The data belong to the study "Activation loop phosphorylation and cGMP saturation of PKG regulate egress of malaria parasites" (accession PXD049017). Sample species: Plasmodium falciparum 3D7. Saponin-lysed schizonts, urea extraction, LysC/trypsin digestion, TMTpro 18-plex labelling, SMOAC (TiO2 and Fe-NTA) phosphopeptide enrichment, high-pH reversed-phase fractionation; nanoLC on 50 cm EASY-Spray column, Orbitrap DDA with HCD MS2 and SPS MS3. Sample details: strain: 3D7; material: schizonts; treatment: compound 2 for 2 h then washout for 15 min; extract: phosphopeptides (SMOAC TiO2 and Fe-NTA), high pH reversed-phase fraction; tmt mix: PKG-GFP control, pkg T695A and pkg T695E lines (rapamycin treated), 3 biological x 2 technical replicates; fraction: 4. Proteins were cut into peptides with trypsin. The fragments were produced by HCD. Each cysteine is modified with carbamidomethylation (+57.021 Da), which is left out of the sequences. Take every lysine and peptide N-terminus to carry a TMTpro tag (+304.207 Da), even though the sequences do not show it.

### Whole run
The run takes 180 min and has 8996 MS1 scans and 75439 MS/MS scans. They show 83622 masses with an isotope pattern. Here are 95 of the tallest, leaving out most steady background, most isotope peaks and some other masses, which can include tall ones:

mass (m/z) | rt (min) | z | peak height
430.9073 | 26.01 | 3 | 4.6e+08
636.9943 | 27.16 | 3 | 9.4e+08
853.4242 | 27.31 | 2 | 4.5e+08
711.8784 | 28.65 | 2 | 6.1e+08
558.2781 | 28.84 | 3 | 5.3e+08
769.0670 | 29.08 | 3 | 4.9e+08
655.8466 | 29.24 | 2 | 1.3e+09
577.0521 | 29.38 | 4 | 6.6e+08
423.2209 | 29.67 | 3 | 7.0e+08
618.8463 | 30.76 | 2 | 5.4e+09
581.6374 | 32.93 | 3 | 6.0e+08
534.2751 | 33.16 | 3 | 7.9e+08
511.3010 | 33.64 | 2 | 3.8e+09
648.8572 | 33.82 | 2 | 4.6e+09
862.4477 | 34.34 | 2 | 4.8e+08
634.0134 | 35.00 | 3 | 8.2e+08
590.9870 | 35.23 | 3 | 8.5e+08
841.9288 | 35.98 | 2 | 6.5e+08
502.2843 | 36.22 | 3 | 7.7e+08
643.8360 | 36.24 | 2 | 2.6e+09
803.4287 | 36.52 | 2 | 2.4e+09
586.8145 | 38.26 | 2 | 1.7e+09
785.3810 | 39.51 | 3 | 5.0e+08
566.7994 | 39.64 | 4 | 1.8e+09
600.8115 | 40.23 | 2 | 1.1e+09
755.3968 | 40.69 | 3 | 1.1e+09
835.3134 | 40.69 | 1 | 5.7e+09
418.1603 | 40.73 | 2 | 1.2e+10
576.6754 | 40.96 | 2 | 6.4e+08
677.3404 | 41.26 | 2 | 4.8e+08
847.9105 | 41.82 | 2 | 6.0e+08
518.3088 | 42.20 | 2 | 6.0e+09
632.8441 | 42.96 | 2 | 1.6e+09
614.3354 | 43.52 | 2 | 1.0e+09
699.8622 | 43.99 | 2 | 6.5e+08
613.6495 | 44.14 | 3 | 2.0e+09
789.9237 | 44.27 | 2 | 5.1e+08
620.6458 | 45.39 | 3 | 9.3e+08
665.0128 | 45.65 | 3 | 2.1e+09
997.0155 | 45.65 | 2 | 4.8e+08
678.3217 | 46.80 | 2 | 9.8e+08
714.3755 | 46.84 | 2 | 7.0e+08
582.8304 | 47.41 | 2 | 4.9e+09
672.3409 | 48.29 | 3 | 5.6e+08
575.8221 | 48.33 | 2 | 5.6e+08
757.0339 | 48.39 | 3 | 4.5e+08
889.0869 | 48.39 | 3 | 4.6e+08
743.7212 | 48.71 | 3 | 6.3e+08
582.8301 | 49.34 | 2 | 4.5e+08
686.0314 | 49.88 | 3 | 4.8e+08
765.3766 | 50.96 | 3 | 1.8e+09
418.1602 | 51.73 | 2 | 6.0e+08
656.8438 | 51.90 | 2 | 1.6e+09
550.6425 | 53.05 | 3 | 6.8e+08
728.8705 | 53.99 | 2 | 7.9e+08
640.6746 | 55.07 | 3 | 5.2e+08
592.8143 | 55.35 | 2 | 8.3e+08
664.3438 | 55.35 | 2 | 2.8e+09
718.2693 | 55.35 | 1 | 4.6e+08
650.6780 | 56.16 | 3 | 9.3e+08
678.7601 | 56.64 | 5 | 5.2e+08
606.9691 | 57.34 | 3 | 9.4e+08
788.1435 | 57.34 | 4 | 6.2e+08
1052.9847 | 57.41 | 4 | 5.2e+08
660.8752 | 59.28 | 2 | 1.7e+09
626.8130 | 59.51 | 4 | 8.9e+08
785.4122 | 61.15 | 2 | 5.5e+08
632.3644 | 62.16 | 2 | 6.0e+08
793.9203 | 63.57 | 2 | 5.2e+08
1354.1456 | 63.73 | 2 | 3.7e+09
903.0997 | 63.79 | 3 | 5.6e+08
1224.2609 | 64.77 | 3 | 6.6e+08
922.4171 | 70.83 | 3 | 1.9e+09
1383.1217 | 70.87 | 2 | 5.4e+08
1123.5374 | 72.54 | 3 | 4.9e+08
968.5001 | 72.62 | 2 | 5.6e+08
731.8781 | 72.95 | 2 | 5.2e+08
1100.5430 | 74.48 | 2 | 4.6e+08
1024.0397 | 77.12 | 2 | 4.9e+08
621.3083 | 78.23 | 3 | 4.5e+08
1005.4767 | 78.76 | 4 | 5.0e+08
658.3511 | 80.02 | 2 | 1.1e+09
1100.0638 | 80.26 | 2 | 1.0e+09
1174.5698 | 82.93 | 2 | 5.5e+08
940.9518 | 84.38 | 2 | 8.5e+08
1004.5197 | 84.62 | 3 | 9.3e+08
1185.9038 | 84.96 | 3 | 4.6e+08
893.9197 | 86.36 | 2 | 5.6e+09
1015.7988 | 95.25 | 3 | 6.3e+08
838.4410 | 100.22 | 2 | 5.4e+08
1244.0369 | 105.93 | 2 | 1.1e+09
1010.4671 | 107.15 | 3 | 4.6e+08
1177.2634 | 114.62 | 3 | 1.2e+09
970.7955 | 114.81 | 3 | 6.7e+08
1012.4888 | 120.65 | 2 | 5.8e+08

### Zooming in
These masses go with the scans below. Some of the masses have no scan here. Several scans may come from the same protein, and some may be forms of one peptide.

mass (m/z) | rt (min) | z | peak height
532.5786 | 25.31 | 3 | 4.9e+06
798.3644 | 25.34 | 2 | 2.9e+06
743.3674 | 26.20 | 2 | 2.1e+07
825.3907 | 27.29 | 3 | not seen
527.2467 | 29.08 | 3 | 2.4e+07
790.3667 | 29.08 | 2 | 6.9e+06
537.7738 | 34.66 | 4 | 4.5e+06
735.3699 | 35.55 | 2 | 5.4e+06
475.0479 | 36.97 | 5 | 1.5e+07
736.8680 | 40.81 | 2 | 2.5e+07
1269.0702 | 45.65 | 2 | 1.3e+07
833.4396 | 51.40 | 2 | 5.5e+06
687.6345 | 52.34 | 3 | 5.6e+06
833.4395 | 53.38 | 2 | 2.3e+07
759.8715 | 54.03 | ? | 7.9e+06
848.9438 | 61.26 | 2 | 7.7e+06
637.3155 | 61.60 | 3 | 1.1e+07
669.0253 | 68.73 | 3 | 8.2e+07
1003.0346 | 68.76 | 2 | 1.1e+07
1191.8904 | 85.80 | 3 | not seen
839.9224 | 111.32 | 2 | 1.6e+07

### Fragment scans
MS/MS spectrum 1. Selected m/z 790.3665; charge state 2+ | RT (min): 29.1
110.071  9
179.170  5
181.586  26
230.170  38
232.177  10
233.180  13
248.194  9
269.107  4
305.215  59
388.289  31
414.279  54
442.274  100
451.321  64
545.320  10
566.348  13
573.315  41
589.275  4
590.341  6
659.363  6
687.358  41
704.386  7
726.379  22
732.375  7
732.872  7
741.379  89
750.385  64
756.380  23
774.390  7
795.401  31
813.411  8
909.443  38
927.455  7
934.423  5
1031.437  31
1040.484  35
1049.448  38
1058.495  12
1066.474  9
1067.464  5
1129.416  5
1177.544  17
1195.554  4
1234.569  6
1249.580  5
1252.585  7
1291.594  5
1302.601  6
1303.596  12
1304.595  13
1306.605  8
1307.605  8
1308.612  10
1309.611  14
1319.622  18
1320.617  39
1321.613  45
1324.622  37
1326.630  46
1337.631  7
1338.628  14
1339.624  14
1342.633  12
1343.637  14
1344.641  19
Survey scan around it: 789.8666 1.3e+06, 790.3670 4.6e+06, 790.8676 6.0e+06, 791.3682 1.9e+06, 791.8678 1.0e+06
Putative peptide: HMNS[Phospho]CDK (confident)
From: VPS13 domain-containing protein, putative (PF3D7_1346400, C0H5H6)
Fragment assignments: H immonium 110.071 | intact tag 305.215 | a(1) 414.279 | b(1) 442.274 | y(1) 451.321 | a(2) 545.320 | y(2) 566.348 | b(2) 573.315 | a(3) 659.363 | b(3) 687.358 | y(3) 726.379 | prec-98^2+ 741.379 | b(4)-98 756.380 | y(4)-98 795.401 | y(5)-98 909.443 | b(6)-98 1031.437 | y(6)-98 1040.484 | b(6) 1129.416

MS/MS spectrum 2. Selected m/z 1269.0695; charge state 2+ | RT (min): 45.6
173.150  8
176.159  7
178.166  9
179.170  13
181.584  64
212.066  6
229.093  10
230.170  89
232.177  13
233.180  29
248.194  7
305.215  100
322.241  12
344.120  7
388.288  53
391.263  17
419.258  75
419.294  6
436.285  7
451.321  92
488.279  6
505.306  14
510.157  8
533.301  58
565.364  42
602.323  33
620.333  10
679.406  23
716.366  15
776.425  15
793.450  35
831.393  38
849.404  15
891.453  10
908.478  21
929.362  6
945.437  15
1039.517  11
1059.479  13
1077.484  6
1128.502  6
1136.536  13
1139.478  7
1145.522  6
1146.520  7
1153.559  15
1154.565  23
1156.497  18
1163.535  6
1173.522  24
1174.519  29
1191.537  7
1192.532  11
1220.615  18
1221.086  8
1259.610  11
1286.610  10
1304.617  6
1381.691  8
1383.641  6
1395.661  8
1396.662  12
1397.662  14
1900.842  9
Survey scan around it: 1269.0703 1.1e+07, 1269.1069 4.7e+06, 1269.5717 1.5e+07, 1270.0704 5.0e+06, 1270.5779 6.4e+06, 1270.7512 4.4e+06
Putative peptide: NNS[Phospho]NDNNNINMDNNNK (confident)
From: VPS13 domain-containing protein, putative (PF3D7_1346400, C0H5H6)
Fragment assignments: int. NN 229.093 | intact tag 305.215 | int. NDN 344.120 | a(1) 391.263 | b(1) 419.258 | y(1) 451.321 | a(2) 505.306 | b(2) 533.301 | y(2) 565.364 | b(3)-98 602.323 | y(3) 679.406 | b(4)-98 716.366 | y(4)-17 776.425 | y(4) 793.450 | b(5)-98 831.393 | y(5)-17 891.453 | y(5) 908.478 | b(5) 929.362 | b(6)-98 945.437 | y(6) 1039.517 | b(7)-98 1059.479 | y(7)-17 1136.536 | y(7) 1153.559 | b(8)-98 1173.522 | b(8)-98 iso1 1174.519 | b(9)-98 1286.610

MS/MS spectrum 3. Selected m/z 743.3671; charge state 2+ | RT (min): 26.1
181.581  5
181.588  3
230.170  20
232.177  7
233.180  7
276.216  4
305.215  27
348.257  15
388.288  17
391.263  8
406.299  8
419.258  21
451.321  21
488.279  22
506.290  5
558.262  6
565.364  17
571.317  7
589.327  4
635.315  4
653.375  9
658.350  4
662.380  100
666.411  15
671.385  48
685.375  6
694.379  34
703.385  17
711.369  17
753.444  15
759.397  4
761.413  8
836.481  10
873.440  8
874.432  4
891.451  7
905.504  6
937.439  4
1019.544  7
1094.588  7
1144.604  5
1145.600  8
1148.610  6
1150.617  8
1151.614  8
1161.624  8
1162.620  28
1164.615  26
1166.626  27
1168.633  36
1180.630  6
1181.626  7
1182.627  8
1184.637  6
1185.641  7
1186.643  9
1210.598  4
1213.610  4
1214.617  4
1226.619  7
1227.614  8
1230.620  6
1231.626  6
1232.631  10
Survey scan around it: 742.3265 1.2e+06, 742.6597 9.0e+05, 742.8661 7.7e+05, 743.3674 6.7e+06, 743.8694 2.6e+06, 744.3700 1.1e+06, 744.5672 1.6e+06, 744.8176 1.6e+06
Putative peptide: NS[Phospho]M[Oxidation]STNK (likely); alternatively NSM[Oxidation]S[Phospho]TNK (unlikely)
Same sequence; the site is what is uncertain.
From: VPS13 domain-containing protein, putative (PF3D7_1346400, C0H5H6)
Fragment assignments, taking the likeliest candidate: intact tag 305.215 | a(1) 391.263 | b(1) 419.258 | y(1) 451.321 | b(2)-98 488.279 | a(2) 558.262 | y(2) 565.364 | b(3)-98 635.315 | y(3) 666.411 | prec-98^2+ 694.379 | prec-64^2+ 711.369 | y(4) 753.444 | y(5)-64 836.481 | b(6)-98 937.439

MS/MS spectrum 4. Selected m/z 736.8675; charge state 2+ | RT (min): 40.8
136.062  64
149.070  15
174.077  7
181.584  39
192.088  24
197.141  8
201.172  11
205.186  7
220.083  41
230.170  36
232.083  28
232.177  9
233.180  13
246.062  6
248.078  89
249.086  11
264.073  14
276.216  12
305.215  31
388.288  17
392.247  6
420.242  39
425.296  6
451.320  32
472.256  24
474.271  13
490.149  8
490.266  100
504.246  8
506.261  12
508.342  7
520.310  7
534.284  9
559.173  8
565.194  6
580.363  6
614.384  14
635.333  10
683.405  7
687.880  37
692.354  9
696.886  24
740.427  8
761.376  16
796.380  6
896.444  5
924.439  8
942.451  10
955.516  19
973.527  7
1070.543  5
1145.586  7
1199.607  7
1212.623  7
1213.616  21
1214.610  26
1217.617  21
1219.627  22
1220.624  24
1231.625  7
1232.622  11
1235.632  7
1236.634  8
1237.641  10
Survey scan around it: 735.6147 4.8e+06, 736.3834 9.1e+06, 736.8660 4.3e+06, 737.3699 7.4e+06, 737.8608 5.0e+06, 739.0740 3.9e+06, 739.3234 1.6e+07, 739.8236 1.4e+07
Putative peptide: DGGTGS[Phospho]YK (confident)
From: VPS13 domain-containing protein, putative (PF3D7_1346400, C0H5H6)
Fragment assignments: intact tag 305.215 | a(1) 392.247 | b(1) 420.242 | y(1) 451.320 | b(3) 534.284 | y(2) 614.384 | b(4) 635.333 | y(3)-98 683.405 | prec-98^2+ 687.880 | b(5) 692.354 | y(4)-98 740.427 | b(6)-98 761.376 | b(7)-98 924.439 | y(7)-98 955.516

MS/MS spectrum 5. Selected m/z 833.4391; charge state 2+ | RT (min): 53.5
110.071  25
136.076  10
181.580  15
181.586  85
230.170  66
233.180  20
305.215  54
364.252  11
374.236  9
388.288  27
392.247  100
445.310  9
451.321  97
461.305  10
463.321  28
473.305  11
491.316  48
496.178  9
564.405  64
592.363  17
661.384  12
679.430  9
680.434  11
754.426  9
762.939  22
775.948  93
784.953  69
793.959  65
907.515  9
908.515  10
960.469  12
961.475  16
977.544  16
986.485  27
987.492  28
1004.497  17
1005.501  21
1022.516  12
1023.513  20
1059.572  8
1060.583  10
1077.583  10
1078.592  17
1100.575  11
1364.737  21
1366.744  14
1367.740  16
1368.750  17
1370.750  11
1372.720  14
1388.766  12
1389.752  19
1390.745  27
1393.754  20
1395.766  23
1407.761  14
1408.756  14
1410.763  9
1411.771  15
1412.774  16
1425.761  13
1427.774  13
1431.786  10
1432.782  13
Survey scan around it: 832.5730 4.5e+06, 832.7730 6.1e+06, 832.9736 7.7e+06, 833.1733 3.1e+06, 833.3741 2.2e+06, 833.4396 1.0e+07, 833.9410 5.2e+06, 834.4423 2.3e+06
Putative peptide: SVTS[Phospho]NNDIK (confident)
From: VPS13 domain-containing protein, putative (PF3D7_1346400, C0H5H6)
Fragment assignments: intact tag 305.215 | a(1) 364.252 | b(1) 392.247 | y(1) 451.321 | a(2) 463.321 | b(2)-18 473.305 | b(2) 491.316 | y(2) 564.405 | b(3) 592.363 | b(4)-98 661.384 | y(3) 679.430 | y(5) 907.515 | y(5) iso1 908.515 | b(7)-98 1004.497 | b(7)-98 iso1 1005.501 | y(7)-98 1077.583

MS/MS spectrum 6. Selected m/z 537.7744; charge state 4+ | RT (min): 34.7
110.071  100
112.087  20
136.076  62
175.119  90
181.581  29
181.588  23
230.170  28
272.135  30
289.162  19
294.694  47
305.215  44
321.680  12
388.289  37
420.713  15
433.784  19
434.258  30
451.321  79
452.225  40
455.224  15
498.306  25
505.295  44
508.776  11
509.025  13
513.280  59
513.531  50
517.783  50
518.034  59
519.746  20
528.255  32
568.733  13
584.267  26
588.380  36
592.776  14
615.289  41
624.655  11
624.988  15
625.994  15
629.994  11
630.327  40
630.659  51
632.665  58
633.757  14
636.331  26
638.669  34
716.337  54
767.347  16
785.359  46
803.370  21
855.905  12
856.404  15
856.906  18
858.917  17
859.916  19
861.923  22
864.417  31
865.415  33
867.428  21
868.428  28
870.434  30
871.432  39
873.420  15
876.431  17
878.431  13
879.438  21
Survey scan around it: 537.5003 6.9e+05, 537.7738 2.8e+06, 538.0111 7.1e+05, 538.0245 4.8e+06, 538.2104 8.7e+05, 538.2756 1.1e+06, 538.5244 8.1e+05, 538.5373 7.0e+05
Putative peptide: KEENRS[Phospho]TYYNR (probable)
From: VPS13 domain-containing protein, putative (PF3D7_1346400, C0H5H6)
Fragment assignments: R-17 immonium 112.087 | Y immonium 136.076 | y(1) 175.119 | y(2)-17 272.135 | y(2) 289.162 | intact tag 305.215 | b(2)^2+ 433.784 | y(3) 452.225 | b(3)^2+ 498.306 | prec-98^4+ 513.280 | prec-98^4+ iso1 513.531 | y(8)-98^2+ 528.255 | y(8)-17^2+ 568.733 | y(9)-98^2+ 592.776 | y(4) 615.289 | y(5) 716.337 | y(6)-98 785.359

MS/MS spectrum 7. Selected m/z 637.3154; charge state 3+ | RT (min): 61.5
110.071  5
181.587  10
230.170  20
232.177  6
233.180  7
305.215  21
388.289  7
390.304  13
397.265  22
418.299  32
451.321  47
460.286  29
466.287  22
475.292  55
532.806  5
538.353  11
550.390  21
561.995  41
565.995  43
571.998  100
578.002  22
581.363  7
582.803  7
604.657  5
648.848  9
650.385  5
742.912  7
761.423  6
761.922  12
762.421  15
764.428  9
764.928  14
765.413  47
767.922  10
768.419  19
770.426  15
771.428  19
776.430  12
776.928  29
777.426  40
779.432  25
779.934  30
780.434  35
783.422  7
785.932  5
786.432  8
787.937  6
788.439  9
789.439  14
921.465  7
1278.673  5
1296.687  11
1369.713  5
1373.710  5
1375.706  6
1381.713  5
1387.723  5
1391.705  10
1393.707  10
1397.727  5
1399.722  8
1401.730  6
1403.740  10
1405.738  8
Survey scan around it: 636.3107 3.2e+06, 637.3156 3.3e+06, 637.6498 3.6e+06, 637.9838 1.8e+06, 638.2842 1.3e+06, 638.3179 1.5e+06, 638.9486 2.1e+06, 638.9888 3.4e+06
Putative peptide: IYS[Phospho]DSS[Phospho]SRVK (likely); alternatively IYS[Phospho]DS[Phospho]SSRVK (unlikely); alternatively IYS[Phospho]DSSS[Phospho]RVK (unlikely)
Same sequence; the site is what is uncertain.
From: VPS13 domain-containing protein, putative (PF3D7_1346400, C0H5H6)
Fragment assignments, taking the likeliest candidate: intact tag 305.215 | a(1) 390.304 | y(4)^2+ 397.265 | b(1) 418.299 | y(1) 451.321 | y(6)-98^2+ 475.292 | y(7)-98^2+ 532.806 | y(2) 550.390 | b(2) 581.363 | prec-98^3+ 604.657 | b(3)-98 650.385 | b(4)-98 765.413

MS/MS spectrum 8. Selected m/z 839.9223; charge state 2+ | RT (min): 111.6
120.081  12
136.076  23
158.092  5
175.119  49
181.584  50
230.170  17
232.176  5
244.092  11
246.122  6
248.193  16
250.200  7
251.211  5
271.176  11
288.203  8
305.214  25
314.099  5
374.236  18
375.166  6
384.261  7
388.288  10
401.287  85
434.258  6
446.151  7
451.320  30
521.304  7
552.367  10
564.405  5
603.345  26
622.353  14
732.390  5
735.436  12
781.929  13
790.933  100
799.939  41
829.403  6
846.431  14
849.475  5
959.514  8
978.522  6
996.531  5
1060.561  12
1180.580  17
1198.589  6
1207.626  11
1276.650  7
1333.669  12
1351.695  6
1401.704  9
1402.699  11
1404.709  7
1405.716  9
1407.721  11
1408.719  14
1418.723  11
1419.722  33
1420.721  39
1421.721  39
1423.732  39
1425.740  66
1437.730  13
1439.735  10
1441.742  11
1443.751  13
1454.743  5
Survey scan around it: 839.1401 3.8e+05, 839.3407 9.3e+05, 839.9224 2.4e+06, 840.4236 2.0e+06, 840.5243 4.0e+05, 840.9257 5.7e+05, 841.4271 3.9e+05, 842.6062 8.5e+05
Putative peptide: S[Phospho]FTINESDLLR (confident)
From: VPS13 domain-containing protein, putative (PF3D7_1346400, C0H5H6)
Fragment assignments: F immonium 120.081 | y(1)-17 158.092 | y(1) 175.119 | y(2)-17 271.176 | y(2) 288.203 | intact tag 305.214 | y(3)-17 384.261 | y(3) 401.287 | int. NESD 446.151 | b(2)-98 521.304 | y(5) 603.345 | b(3)-98 622.353 | y(6) 732.390 | b(4)-98 735.436 | prec-98^2+ 790.933 | y(7)-17 829.403 | y(7) 846.431 | b(5)-98 849.475 | y(8) 959.514 | b(6)-98 978.522 | y(9) 1060.561 | b(8)-98 1180.580 | y(10) 1207.626

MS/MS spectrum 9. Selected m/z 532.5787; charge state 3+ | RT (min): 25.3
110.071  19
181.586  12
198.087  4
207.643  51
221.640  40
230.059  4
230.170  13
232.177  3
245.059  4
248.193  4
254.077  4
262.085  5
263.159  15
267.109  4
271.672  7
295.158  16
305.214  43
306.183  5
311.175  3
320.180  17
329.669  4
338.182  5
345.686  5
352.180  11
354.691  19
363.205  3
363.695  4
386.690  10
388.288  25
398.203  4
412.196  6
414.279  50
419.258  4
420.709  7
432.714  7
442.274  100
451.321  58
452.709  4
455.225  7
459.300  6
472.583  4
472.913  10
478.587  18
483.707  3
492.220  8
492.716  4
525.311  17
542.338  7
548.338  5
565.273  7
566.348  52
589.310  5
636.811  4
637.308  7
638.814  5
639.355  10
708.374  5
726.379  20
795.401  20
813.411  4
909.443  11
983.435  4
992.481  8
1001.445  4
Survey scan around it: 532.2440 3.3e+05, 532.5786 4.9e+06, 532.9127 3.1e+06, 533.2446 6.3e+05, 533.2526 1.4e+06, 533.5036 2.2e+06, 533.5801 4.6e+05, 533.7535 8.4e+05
Relative to scan 1, the neutral mass is about 16.00 Da heavier. Recurring here: that scan's b(1), y(1), y(2) and y(3). Shifted by that mass: scan 1's b(2) to 589.310.
Putative peptide: HM[Oxidation]NS[Phospho]CDK (confident)
From: VPS13 domain-containing protein, putative (PF3D7_1346400, C0H5H6)
Fragment assignments: H immonium 110.071 | b(1)^2+ 221.640 | int. M[Oxidation]N 262.085 | b(2)^2+ 295.158 | intact tag 305.214 | b(3)^2+ 352.180 | y(3)-18^2+ 354.691 | y(3)^2+ 363.695 | b(4)-98^2+ 386.690 | y(4)-98^2+ 398.203 | a(1) 414.279 | b(1) 442.274 | y(1) 451.321 | y(5)-98^2+ 455.225 | b(2)-64 525.311 | y(2)-18 548.338 | y(2) 566.348 | b(2) 589.310 | b(3)-64 639.355 | y(3)-18 708.374 | y(3) 726.379 | y(4)-98 795.401 | y(5)-98 909.443

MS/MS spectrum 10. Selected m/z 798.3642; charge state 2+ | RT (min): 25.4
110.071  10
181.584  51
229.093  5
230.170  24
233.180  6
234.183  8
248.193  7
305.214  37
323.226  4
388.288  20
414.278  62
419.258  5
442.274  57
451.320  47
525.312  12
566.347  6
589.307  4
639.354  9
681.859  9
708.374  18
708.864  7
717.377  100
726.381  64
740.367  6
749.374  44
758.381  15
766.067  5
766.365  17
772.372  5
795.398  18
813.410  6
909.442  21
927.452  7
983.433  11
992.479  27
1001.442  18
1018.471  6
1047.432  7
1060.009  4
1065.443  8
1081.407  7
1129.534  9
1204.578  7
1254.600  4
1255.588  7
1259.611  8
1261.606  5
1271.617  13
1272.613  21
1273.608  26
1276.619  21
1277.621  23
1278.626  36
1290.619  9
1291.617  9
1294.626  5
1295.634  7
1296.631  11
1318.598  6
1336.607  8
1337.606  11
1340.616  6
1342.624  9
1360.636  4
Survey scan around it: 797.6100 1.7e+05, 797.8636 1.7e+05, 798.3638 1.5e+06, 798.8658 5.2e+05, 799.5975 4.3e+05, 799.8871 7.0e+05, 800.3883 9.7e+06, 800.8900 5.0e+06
The same neutral mass as scan 9, in a different charge state and at about the same time. Recurring here: that scan's b(1), b(2), y(1), y(2) and y(3).
Putative peptide: HM[Oxidation]NS[Phospho]CDK (confident)
From: VPS13 domain-containing protein, putative (PF3D7_1346400, C0H5H6)
Fragment assignments: H immonium 110.071 | intact tag 305.214 | a(1) 414.278 | b(1) 442.274 | y(1) 451.320 | b(2)-64 525.312 | y(2) 566.347 | b(2) 589.307 | b(3)-64 639.354 | y(3)-18 708.374 | y(3) 726.381 | prec-98^2+ 749.374 | prec-64^2+ 766.365 | b(4)-98 772.372 | y(4)-98 795.398 | y(5)-98 909.442 | b(6)-98 1047.432 | b(6)-64 1081.407

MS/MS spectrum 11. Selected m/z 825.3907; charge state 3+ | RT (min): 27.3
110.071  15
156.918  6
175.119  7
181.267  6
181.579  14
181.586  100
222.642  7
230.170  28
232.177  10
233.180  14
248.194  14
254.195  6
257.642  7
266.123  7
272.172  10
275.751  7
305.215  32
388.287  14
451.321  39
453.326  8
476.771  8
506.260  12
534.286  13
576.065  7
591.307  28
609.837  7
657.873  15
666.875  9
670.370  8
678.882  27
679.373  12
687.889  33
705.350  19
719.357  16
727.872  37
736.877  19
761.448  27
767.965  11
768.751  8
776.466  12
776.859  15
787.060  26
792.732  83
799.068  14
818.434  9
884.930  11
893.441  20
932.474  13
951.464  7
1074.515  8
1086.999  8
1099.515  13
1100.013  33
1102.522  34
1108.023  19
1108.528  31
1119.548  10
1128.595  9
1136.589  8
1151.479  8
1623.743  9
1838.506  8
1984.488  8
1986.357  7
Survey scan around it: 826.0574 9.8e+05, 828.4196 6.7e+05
Putative peptide: GNDNINGNHS[Phospho]DRESEK (probable); alternatively GNDNINGNHSDRES[Phospho]EK (unlikely)
Same sequence; the site is what is uncertain.
From: VPS13 domain-containing protein, putative (PF3D7_1346400, C0H5H6)
Fragment assignments, taking the likeliest candidate: H immonium 110.071 | intact tag 305.215 | y(1) 451.321 | y(5)^2+ 476.771 | y(6)^2+ 534.286 | b(3) 591.307 | b(4) 705.350 | prec-98^3+ 792.732 | b(5) 818.434 | y(13)-98^2+ 893.441 | b(6) 932.474 | y(7)-98 1136.589

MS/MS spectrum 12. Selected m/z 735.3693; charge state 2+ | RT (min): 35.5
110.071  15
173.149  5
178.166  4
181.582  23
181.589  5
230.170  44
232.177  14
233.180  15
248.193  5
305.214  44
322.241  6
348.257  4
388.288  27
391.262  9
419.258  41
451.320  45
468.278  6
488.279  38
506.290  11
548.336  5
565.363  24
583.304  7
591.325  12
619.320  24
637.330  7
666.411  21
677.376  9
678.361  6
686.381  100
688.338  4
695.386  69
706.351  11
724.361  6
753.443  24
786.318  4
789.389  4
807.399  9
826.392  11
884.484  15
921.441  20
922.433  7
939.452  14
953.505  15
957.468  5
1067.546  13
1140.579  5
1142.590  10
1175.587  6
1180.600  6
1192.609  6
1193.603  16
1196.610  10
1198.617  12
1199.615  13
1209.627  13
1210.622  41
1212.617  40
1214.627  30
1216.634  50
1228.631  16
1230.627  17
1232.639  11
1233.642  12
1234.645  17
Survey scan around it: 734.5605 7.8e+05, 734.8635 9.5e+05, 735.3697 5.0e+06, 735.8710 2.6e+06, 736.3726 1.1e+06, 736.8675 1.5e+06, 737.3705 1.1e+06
Putative peptide: NS[Phospho]MSTNK (probable)
From: VPS13 domain-containing protein, putative (PF3D7_1346400, C0H5H6)
Fragment assignments: intact tag 305.214 | a(1) 391.262 | b(1) 419.258 | y(1) 451.320 | b(2)-98 488.279 | y(2)-17 548.336 | y(2) 565.363 | b(3)-98 619.320 | y(3) 666.411 | prec-98^2+ 686.381 | b(4)-98 706.351 | y(4) 753.443 | b(4)-18 786.318 | b(5)-98 807.399 | y(5) 884.484 | b(6)-98 921.441 | y(6)-98 953.505

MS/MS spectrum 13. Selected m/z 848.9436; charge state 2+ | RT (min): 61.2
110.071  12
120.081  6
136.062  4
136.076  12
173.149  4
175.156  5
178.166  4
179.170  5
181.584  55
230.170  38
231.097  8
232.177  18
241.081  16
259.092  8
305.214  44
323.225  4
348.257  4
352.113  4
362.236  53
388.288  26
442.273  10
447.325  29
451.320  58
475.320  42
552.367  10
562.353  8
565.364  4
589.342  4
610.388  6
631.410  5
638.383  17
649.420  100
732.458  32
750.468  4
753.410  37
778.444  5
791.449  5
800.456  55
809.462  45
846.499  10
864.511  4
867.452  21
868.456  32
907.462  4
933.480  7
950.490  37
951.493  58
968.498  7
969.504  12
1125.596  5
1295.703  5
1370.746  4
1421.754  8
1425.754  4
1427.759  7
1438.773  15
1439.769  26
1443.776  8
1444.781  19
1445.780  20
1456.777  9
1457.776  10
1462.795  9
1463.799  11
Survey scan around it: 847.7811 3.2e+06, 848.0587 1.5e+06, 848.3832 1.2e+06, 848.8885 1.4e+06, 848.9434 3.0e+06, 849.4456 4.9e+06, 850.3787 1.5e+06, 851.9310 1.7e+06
Putative peptide: GIYDNT[Phospho]PTK (confident)
From: VPS13 domain-containing protein, putative (PF3D7_1346400, C0H5H6)
Fragment assignments: Y immonium 136.076 | intact tag 305.214 | b(1) 362.236 | a(2) 447.325 | y(1) 451.320 | b(2) 475.320 | y(2) 552.367 | a(3) 610.388 | y(3)-18 631.410 | b(3) 638.383 | y(3) 649.420 | y(4)-98 732.458 | b(4) 753.410 | y(5)-98 846.499 | b(5) 867.452 | b(6)-98 950.490

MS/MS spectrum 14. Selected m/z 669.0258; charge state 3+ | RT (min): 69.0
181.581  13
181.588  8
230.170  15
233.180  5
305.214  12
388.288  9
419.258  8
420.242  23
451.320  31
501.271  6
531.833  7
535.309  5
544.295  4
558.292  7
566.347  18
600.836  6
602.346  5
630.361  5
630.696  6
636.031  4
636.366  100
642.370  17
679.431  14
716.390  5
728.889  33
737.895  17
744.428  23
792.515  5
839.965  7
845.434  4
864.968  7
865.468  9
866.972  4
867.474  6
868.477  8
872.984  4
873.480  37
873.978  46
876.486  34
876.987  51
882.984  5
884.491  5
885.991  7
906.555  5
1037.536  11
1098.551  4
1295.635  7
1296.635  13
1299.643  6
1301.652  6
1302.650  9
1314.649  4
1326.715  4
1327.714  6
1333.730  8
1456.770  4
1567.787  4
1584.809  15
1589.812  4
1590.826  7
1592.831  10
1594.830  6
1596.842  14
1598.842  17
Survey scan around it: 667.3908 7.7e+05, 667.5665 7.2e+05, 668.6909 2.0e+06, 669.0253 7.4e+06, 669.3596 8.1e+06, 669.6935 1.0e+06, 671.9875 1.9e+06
Putative peptide: DIS[Phospho]NERNIIDK (confident)
From: VPS13 domain-containing protein, putative (PF3D7_1346400, C0H5H6)
Fragment assignments: intact tag 305.214 | b(1) 420.242 | y(1) 451.320 | b(6)-98^2+ 501.271 | y(6)^2+ 531.833 | b(7)-98^2+ 558.292 | y(2) 566.347 | b(3)-98 602.346 | prec-98^3+ 636.366 | y(3) 679.431 | b(4)-98 716.390 | b(10)-98^2+ 728.889 | y(10)-98^2+ 744.428 | y(4) 792.515 | b(5)-98 845.434 | y(5) 906.555 | b(10)-98 1456.770

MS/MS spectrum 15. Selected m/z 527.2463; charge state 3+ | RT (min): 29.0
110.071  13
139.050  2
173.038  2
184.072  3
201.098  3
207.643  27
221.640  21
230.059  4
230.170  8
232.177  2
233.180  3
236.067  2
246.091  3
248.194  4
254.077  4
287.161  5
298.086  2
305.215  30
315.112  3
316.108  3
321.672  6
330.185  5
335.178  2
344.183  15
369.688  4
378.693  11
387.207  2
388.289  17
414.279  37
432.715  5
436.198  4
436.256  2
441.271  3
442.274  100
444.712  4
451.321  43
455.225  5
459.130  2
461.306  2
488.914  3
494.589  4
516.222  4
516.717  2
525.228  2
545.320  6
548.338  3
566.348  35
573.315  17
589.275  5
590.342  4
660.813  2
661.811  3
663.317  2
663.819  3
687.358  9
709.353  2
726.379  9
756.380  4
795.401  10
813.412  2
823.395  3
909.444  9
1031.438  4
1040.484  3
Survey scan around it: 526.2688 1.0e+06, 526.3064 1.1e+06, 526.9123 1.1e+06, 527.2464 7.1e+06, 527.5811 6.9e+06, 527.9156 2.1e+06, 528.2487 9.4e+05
The same neutral mass as scan 1, in a different charge state and at about the same time. Recurring here: that scan's b(1), b(2), b(3), y(1), y(2) and y(3).
Putative peptide: HMNS[Phospho]CDK (confident)
From: VPS13 domain-containing protein, putative (PF3D7_1346400, C0H5H6)
Fragment assignments: H immonium 110.071 | b(1)^2+ 221.640 | int. MN 246.091 | b(2)^2+ 287.161 | intact tag 305.215 | b(3)-18^2+ 335.178 | b(3)^2+ 344.183 | b(4)-98^2+ 378.693 | a(1) 414.279 | b(1) 442.274 | y(1) 451.321 | y(5)-98^2+ 455.225 | prec-98^3+ 494.589 | b(6)-98^2+ 516.222 | a(2) 545.320 | y(2)-18 548.338 | y(2) 566.348 | b(2) 573.315 | b(3) 687.358 | y(3)-17 709.353 | y(3) 726.379 | b(4)-98 756.380 | y(4)-98 795.401 | y(5)-98 909.444 | b(6)-98 1031.438 | y(6)-98 1040.484

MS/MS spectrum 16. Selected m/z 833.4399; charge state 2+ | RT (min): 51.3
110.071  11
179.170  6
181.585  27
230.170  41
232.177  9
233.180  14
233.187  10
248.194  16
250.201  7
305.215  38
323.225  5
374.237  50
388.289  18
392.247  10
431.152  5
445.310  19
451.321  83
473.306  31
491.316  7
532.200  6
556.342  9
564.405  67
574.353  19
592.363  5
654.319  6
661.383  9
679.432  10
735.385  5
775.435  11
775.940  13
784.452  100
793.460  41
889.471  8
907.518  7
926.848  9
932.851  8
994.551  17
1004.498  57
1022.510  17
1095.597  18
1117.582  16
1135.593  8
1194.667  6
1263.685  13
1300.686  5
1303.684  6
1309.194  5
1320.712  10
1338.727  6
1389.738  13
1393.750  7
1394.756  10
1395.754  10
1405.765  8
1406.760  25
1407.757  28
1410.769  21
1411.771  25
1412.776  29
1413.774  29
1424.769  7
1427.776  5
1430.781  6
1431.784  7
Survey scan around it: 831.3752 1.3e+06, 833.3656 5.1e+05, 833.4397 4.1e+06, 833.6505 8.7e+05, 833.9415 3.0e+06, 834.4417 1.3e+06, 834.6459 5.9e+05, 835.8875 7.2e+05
Same precursor as scan 5, but 2 min earlier. A modification may sit on another residue here, which would move the fragments between the two sites. Shared peaks include that scan's y(1), y(2), y(3) and y(5).
Putative peptide: S[Phospho]VTSNNDIK (confident)
From: VPS13 domain-containing protein, putative (PF3D7_1346400, C0H5H6)
Fragment assignments: intact tag 305.215 | int. SNND 431.152 | y(1) 451.321 | b(2)-98 473.306 | y(2) 564.405 | b(3)-98 574.353 | b(3)-18 654.319 | b(4)-98 661.383 | y(3) 679.432 | b(5)-98 775.435 | prec-98^2+ 784.452 | b(6)-98 889.471 | y(5) 907.518 | y(6) 994.551 | b(7)-98 1004.498 | y(7) 1095.597 | b(8)-98 1117.582 | y(8) 1194.667

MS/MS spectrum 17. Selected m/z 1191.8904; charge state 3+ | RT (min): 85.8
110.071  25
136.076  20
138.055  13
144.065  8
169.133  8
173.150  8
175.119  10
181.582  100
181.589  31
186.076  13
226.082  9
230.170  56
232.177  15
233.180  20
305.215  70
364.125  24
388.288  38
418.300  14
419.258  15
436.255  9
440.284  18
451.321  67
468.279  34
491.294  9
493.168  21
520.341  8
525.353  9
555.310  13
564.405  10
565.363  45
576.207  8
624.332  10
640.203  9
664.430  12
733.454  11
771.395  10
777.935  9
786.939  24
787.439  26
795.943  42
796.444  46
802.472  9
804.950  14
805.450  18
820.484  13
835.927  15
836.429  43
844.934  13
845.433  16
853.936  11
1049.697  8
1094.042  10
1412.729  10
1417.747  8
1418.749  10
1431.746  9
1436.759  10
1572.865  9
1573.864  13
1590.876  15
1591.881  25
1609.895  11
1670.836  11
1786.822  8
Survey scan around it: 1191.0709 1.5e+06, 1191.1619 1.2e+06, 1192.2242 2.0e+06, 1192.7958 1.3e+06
Putative peptide: not identified

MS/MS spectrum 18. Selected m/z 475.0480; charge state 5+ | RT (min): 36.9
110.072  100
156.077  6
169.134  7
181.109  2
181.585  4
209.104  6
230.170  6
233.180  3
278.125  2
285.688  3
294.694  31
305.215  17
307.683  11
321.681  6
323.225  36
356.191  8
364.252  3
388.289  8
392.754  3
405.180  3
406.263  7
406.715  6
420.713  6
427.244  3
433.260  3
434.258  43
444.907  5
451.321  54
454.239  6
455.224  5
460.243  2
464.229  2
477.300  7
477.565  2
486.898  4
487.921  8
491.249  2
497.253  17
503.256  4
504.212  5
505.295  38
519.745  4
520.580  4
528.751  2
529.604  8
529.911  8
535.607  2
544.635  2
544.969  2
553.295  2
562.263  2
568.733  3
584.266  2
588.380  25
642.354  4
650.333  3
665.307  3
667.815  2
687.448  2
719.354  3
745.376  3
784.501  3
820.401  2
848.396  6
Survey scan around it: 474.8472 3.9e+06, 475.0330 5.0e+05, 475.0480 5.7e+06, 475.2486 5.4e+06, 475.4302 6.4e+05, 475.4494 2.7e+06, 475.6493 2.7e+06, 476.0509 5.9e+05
Putative peptide: none found

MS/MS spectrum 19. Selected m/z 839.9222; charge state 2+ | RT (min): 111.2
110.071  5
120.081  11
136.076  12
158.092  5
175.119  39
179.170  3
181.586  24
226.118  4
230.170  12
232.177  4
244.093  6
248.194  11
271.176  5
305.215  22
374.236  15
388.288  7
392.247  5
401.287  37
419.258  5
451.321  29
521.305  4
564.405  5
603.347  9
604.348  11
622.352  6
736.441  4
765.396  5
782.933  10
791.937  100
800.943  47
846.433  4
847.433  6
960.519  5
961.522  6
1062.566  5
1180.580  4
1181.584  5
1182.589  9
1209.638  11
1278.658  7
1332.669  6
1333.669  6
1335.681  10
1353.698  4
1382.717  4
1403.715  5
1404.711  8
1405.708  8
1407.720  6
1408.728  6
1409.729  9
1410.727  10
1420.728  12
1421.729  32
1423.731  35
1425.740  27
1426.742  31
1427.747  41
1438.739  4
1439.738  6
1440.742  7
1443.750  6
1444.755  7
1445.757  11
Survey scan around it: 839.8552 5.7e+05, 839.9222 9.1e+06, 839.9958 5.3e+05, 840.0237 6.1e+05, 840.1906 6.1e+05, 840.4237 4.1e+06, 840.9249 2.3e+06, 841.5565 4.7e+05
Same precursor as scan 8 and at about the same time. A modification may sit on another residue here, which would move the fragments between the two sites. The peaks in common include scan 8's y(1), y(3), y(5) and y(7).
Putative peptide: SFT[Phospho]INESDLLR (likely); alternatively S[Phospho]FTINESDLLR (unlikely)
Same sequence; the site is what is uncertain.
From: VPS13 domain-containing protein, putative (PF3D7_1346400, C0H5H6)
Fragment assignments, taking the likeliest candidate: F immonium 120.081 | y(1)-17 158.092 | y(1) 175.119 | y(2)-17 271.176 | intact tag 305.215 | b(1) 392.247 | y(3) 401.287 | b(2)-18 521.305 | y(5) 603.347 | b(3)-98 622.352 | y(7) 846.433 | b(8)-98 1180.580 | b(8)-98 iso1 1181.584

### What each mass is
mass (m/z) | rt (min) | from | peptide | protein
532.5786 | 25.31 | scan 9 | HM[Oxidation]NS[Phospho]CDK | VPS13 domain-containing protein, putative (C0H5H6)
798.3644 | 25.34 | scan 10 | HM[Oxidation]NS[Phospho]CDK | VPS13 domain-containing protein, putative (C0H5H6)
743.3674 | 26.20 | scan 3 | NS[Phospho]M[Oxidation]STNK (site uncertain) | VPS13 domain-containing protein, putative (C0H5H6)
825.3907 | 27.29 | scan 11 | GNDNINGNHS[Phospho]DRESEK (site uncertain) | VPS13 domain-containing protein, putative (C0H5H6)
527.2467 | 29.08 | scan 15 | HMNS[Phospho]CDK | VPS13 domain-containing protein, putative (C0H5H6)
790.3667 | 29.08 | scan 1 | HMNS[Phospho]CDK | VPS13 domain-containing protein, putative (C0H5H6)
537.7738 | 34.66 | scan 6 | KEENRS[Phospho]TYYNR | VPS13 domain-containing protein, putative (C0H5H6)
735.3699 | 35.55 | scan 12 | NS[Phospho]MSTNK | VPS13 domain-containing protein, putative (C0H5H6)
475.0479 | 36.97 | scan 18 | unknown | -
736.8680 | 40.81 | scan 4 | DGGTGS[Phospho]YK | VPS13 domain-containing protein, putative (C0H5H6)
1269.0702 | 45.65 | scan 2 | NNS[Phospho]NDNNNINMDNNNK | VPS13 domain-containing protein, putative (C0H5H6)
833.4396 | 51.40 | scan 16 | S[Phospho]VTSNNDIK | VPS13 domain-containing protein, putative (C0H5H6)
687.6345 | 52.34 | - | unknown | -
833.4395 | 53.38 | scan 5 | SVTS[Phospho]NNDIK | VPS13 domain-containing protein, putative (C0H5H6)
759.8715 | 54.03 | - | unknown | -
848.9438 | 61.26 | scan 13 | GIYDNT[Phospho]PTK | VPS13 domain-containing protein, putative (C0H5H6)
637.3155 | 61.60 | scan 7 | IYS[Phospho]DSS[Phospho]SRVK (site uncertain) | VPS13 domain-containing protein, putative (C0H5H6)
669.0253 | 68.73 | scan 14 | DIS[Phospho]NERNIIDK | VPS13 domain-containing protein, putative (C0H5H6)
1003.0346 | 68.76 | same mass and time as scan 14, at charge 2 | DIS[Phospho]NERNIIDK | VPS13 domain-containing protein, putative (C0H5H6)
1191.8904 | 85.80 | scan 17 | unknown | -
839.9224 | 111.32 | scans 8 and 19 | S[Phospho]FTINESDLLR | VPS13 domain-containing protein, putative (C0H5H6)

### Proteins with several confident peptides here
- Scans 1, 2, 3, 4, 5, 6, 7, 8, 9, 10, 11, 12, 13, 14, 15, 16 and 19: 11 peptides of VPS13 domain-containing protein, putative (PF3D7_1346400, C0H5H6). These scans cover residues 3021-3036, 3592-3602, 3931-3946, 4147-4155, 4165-4171, 4551-4560, 5204-5219, 5247-5257, 5293-5300 and 5437-5447 of its 5988 residues.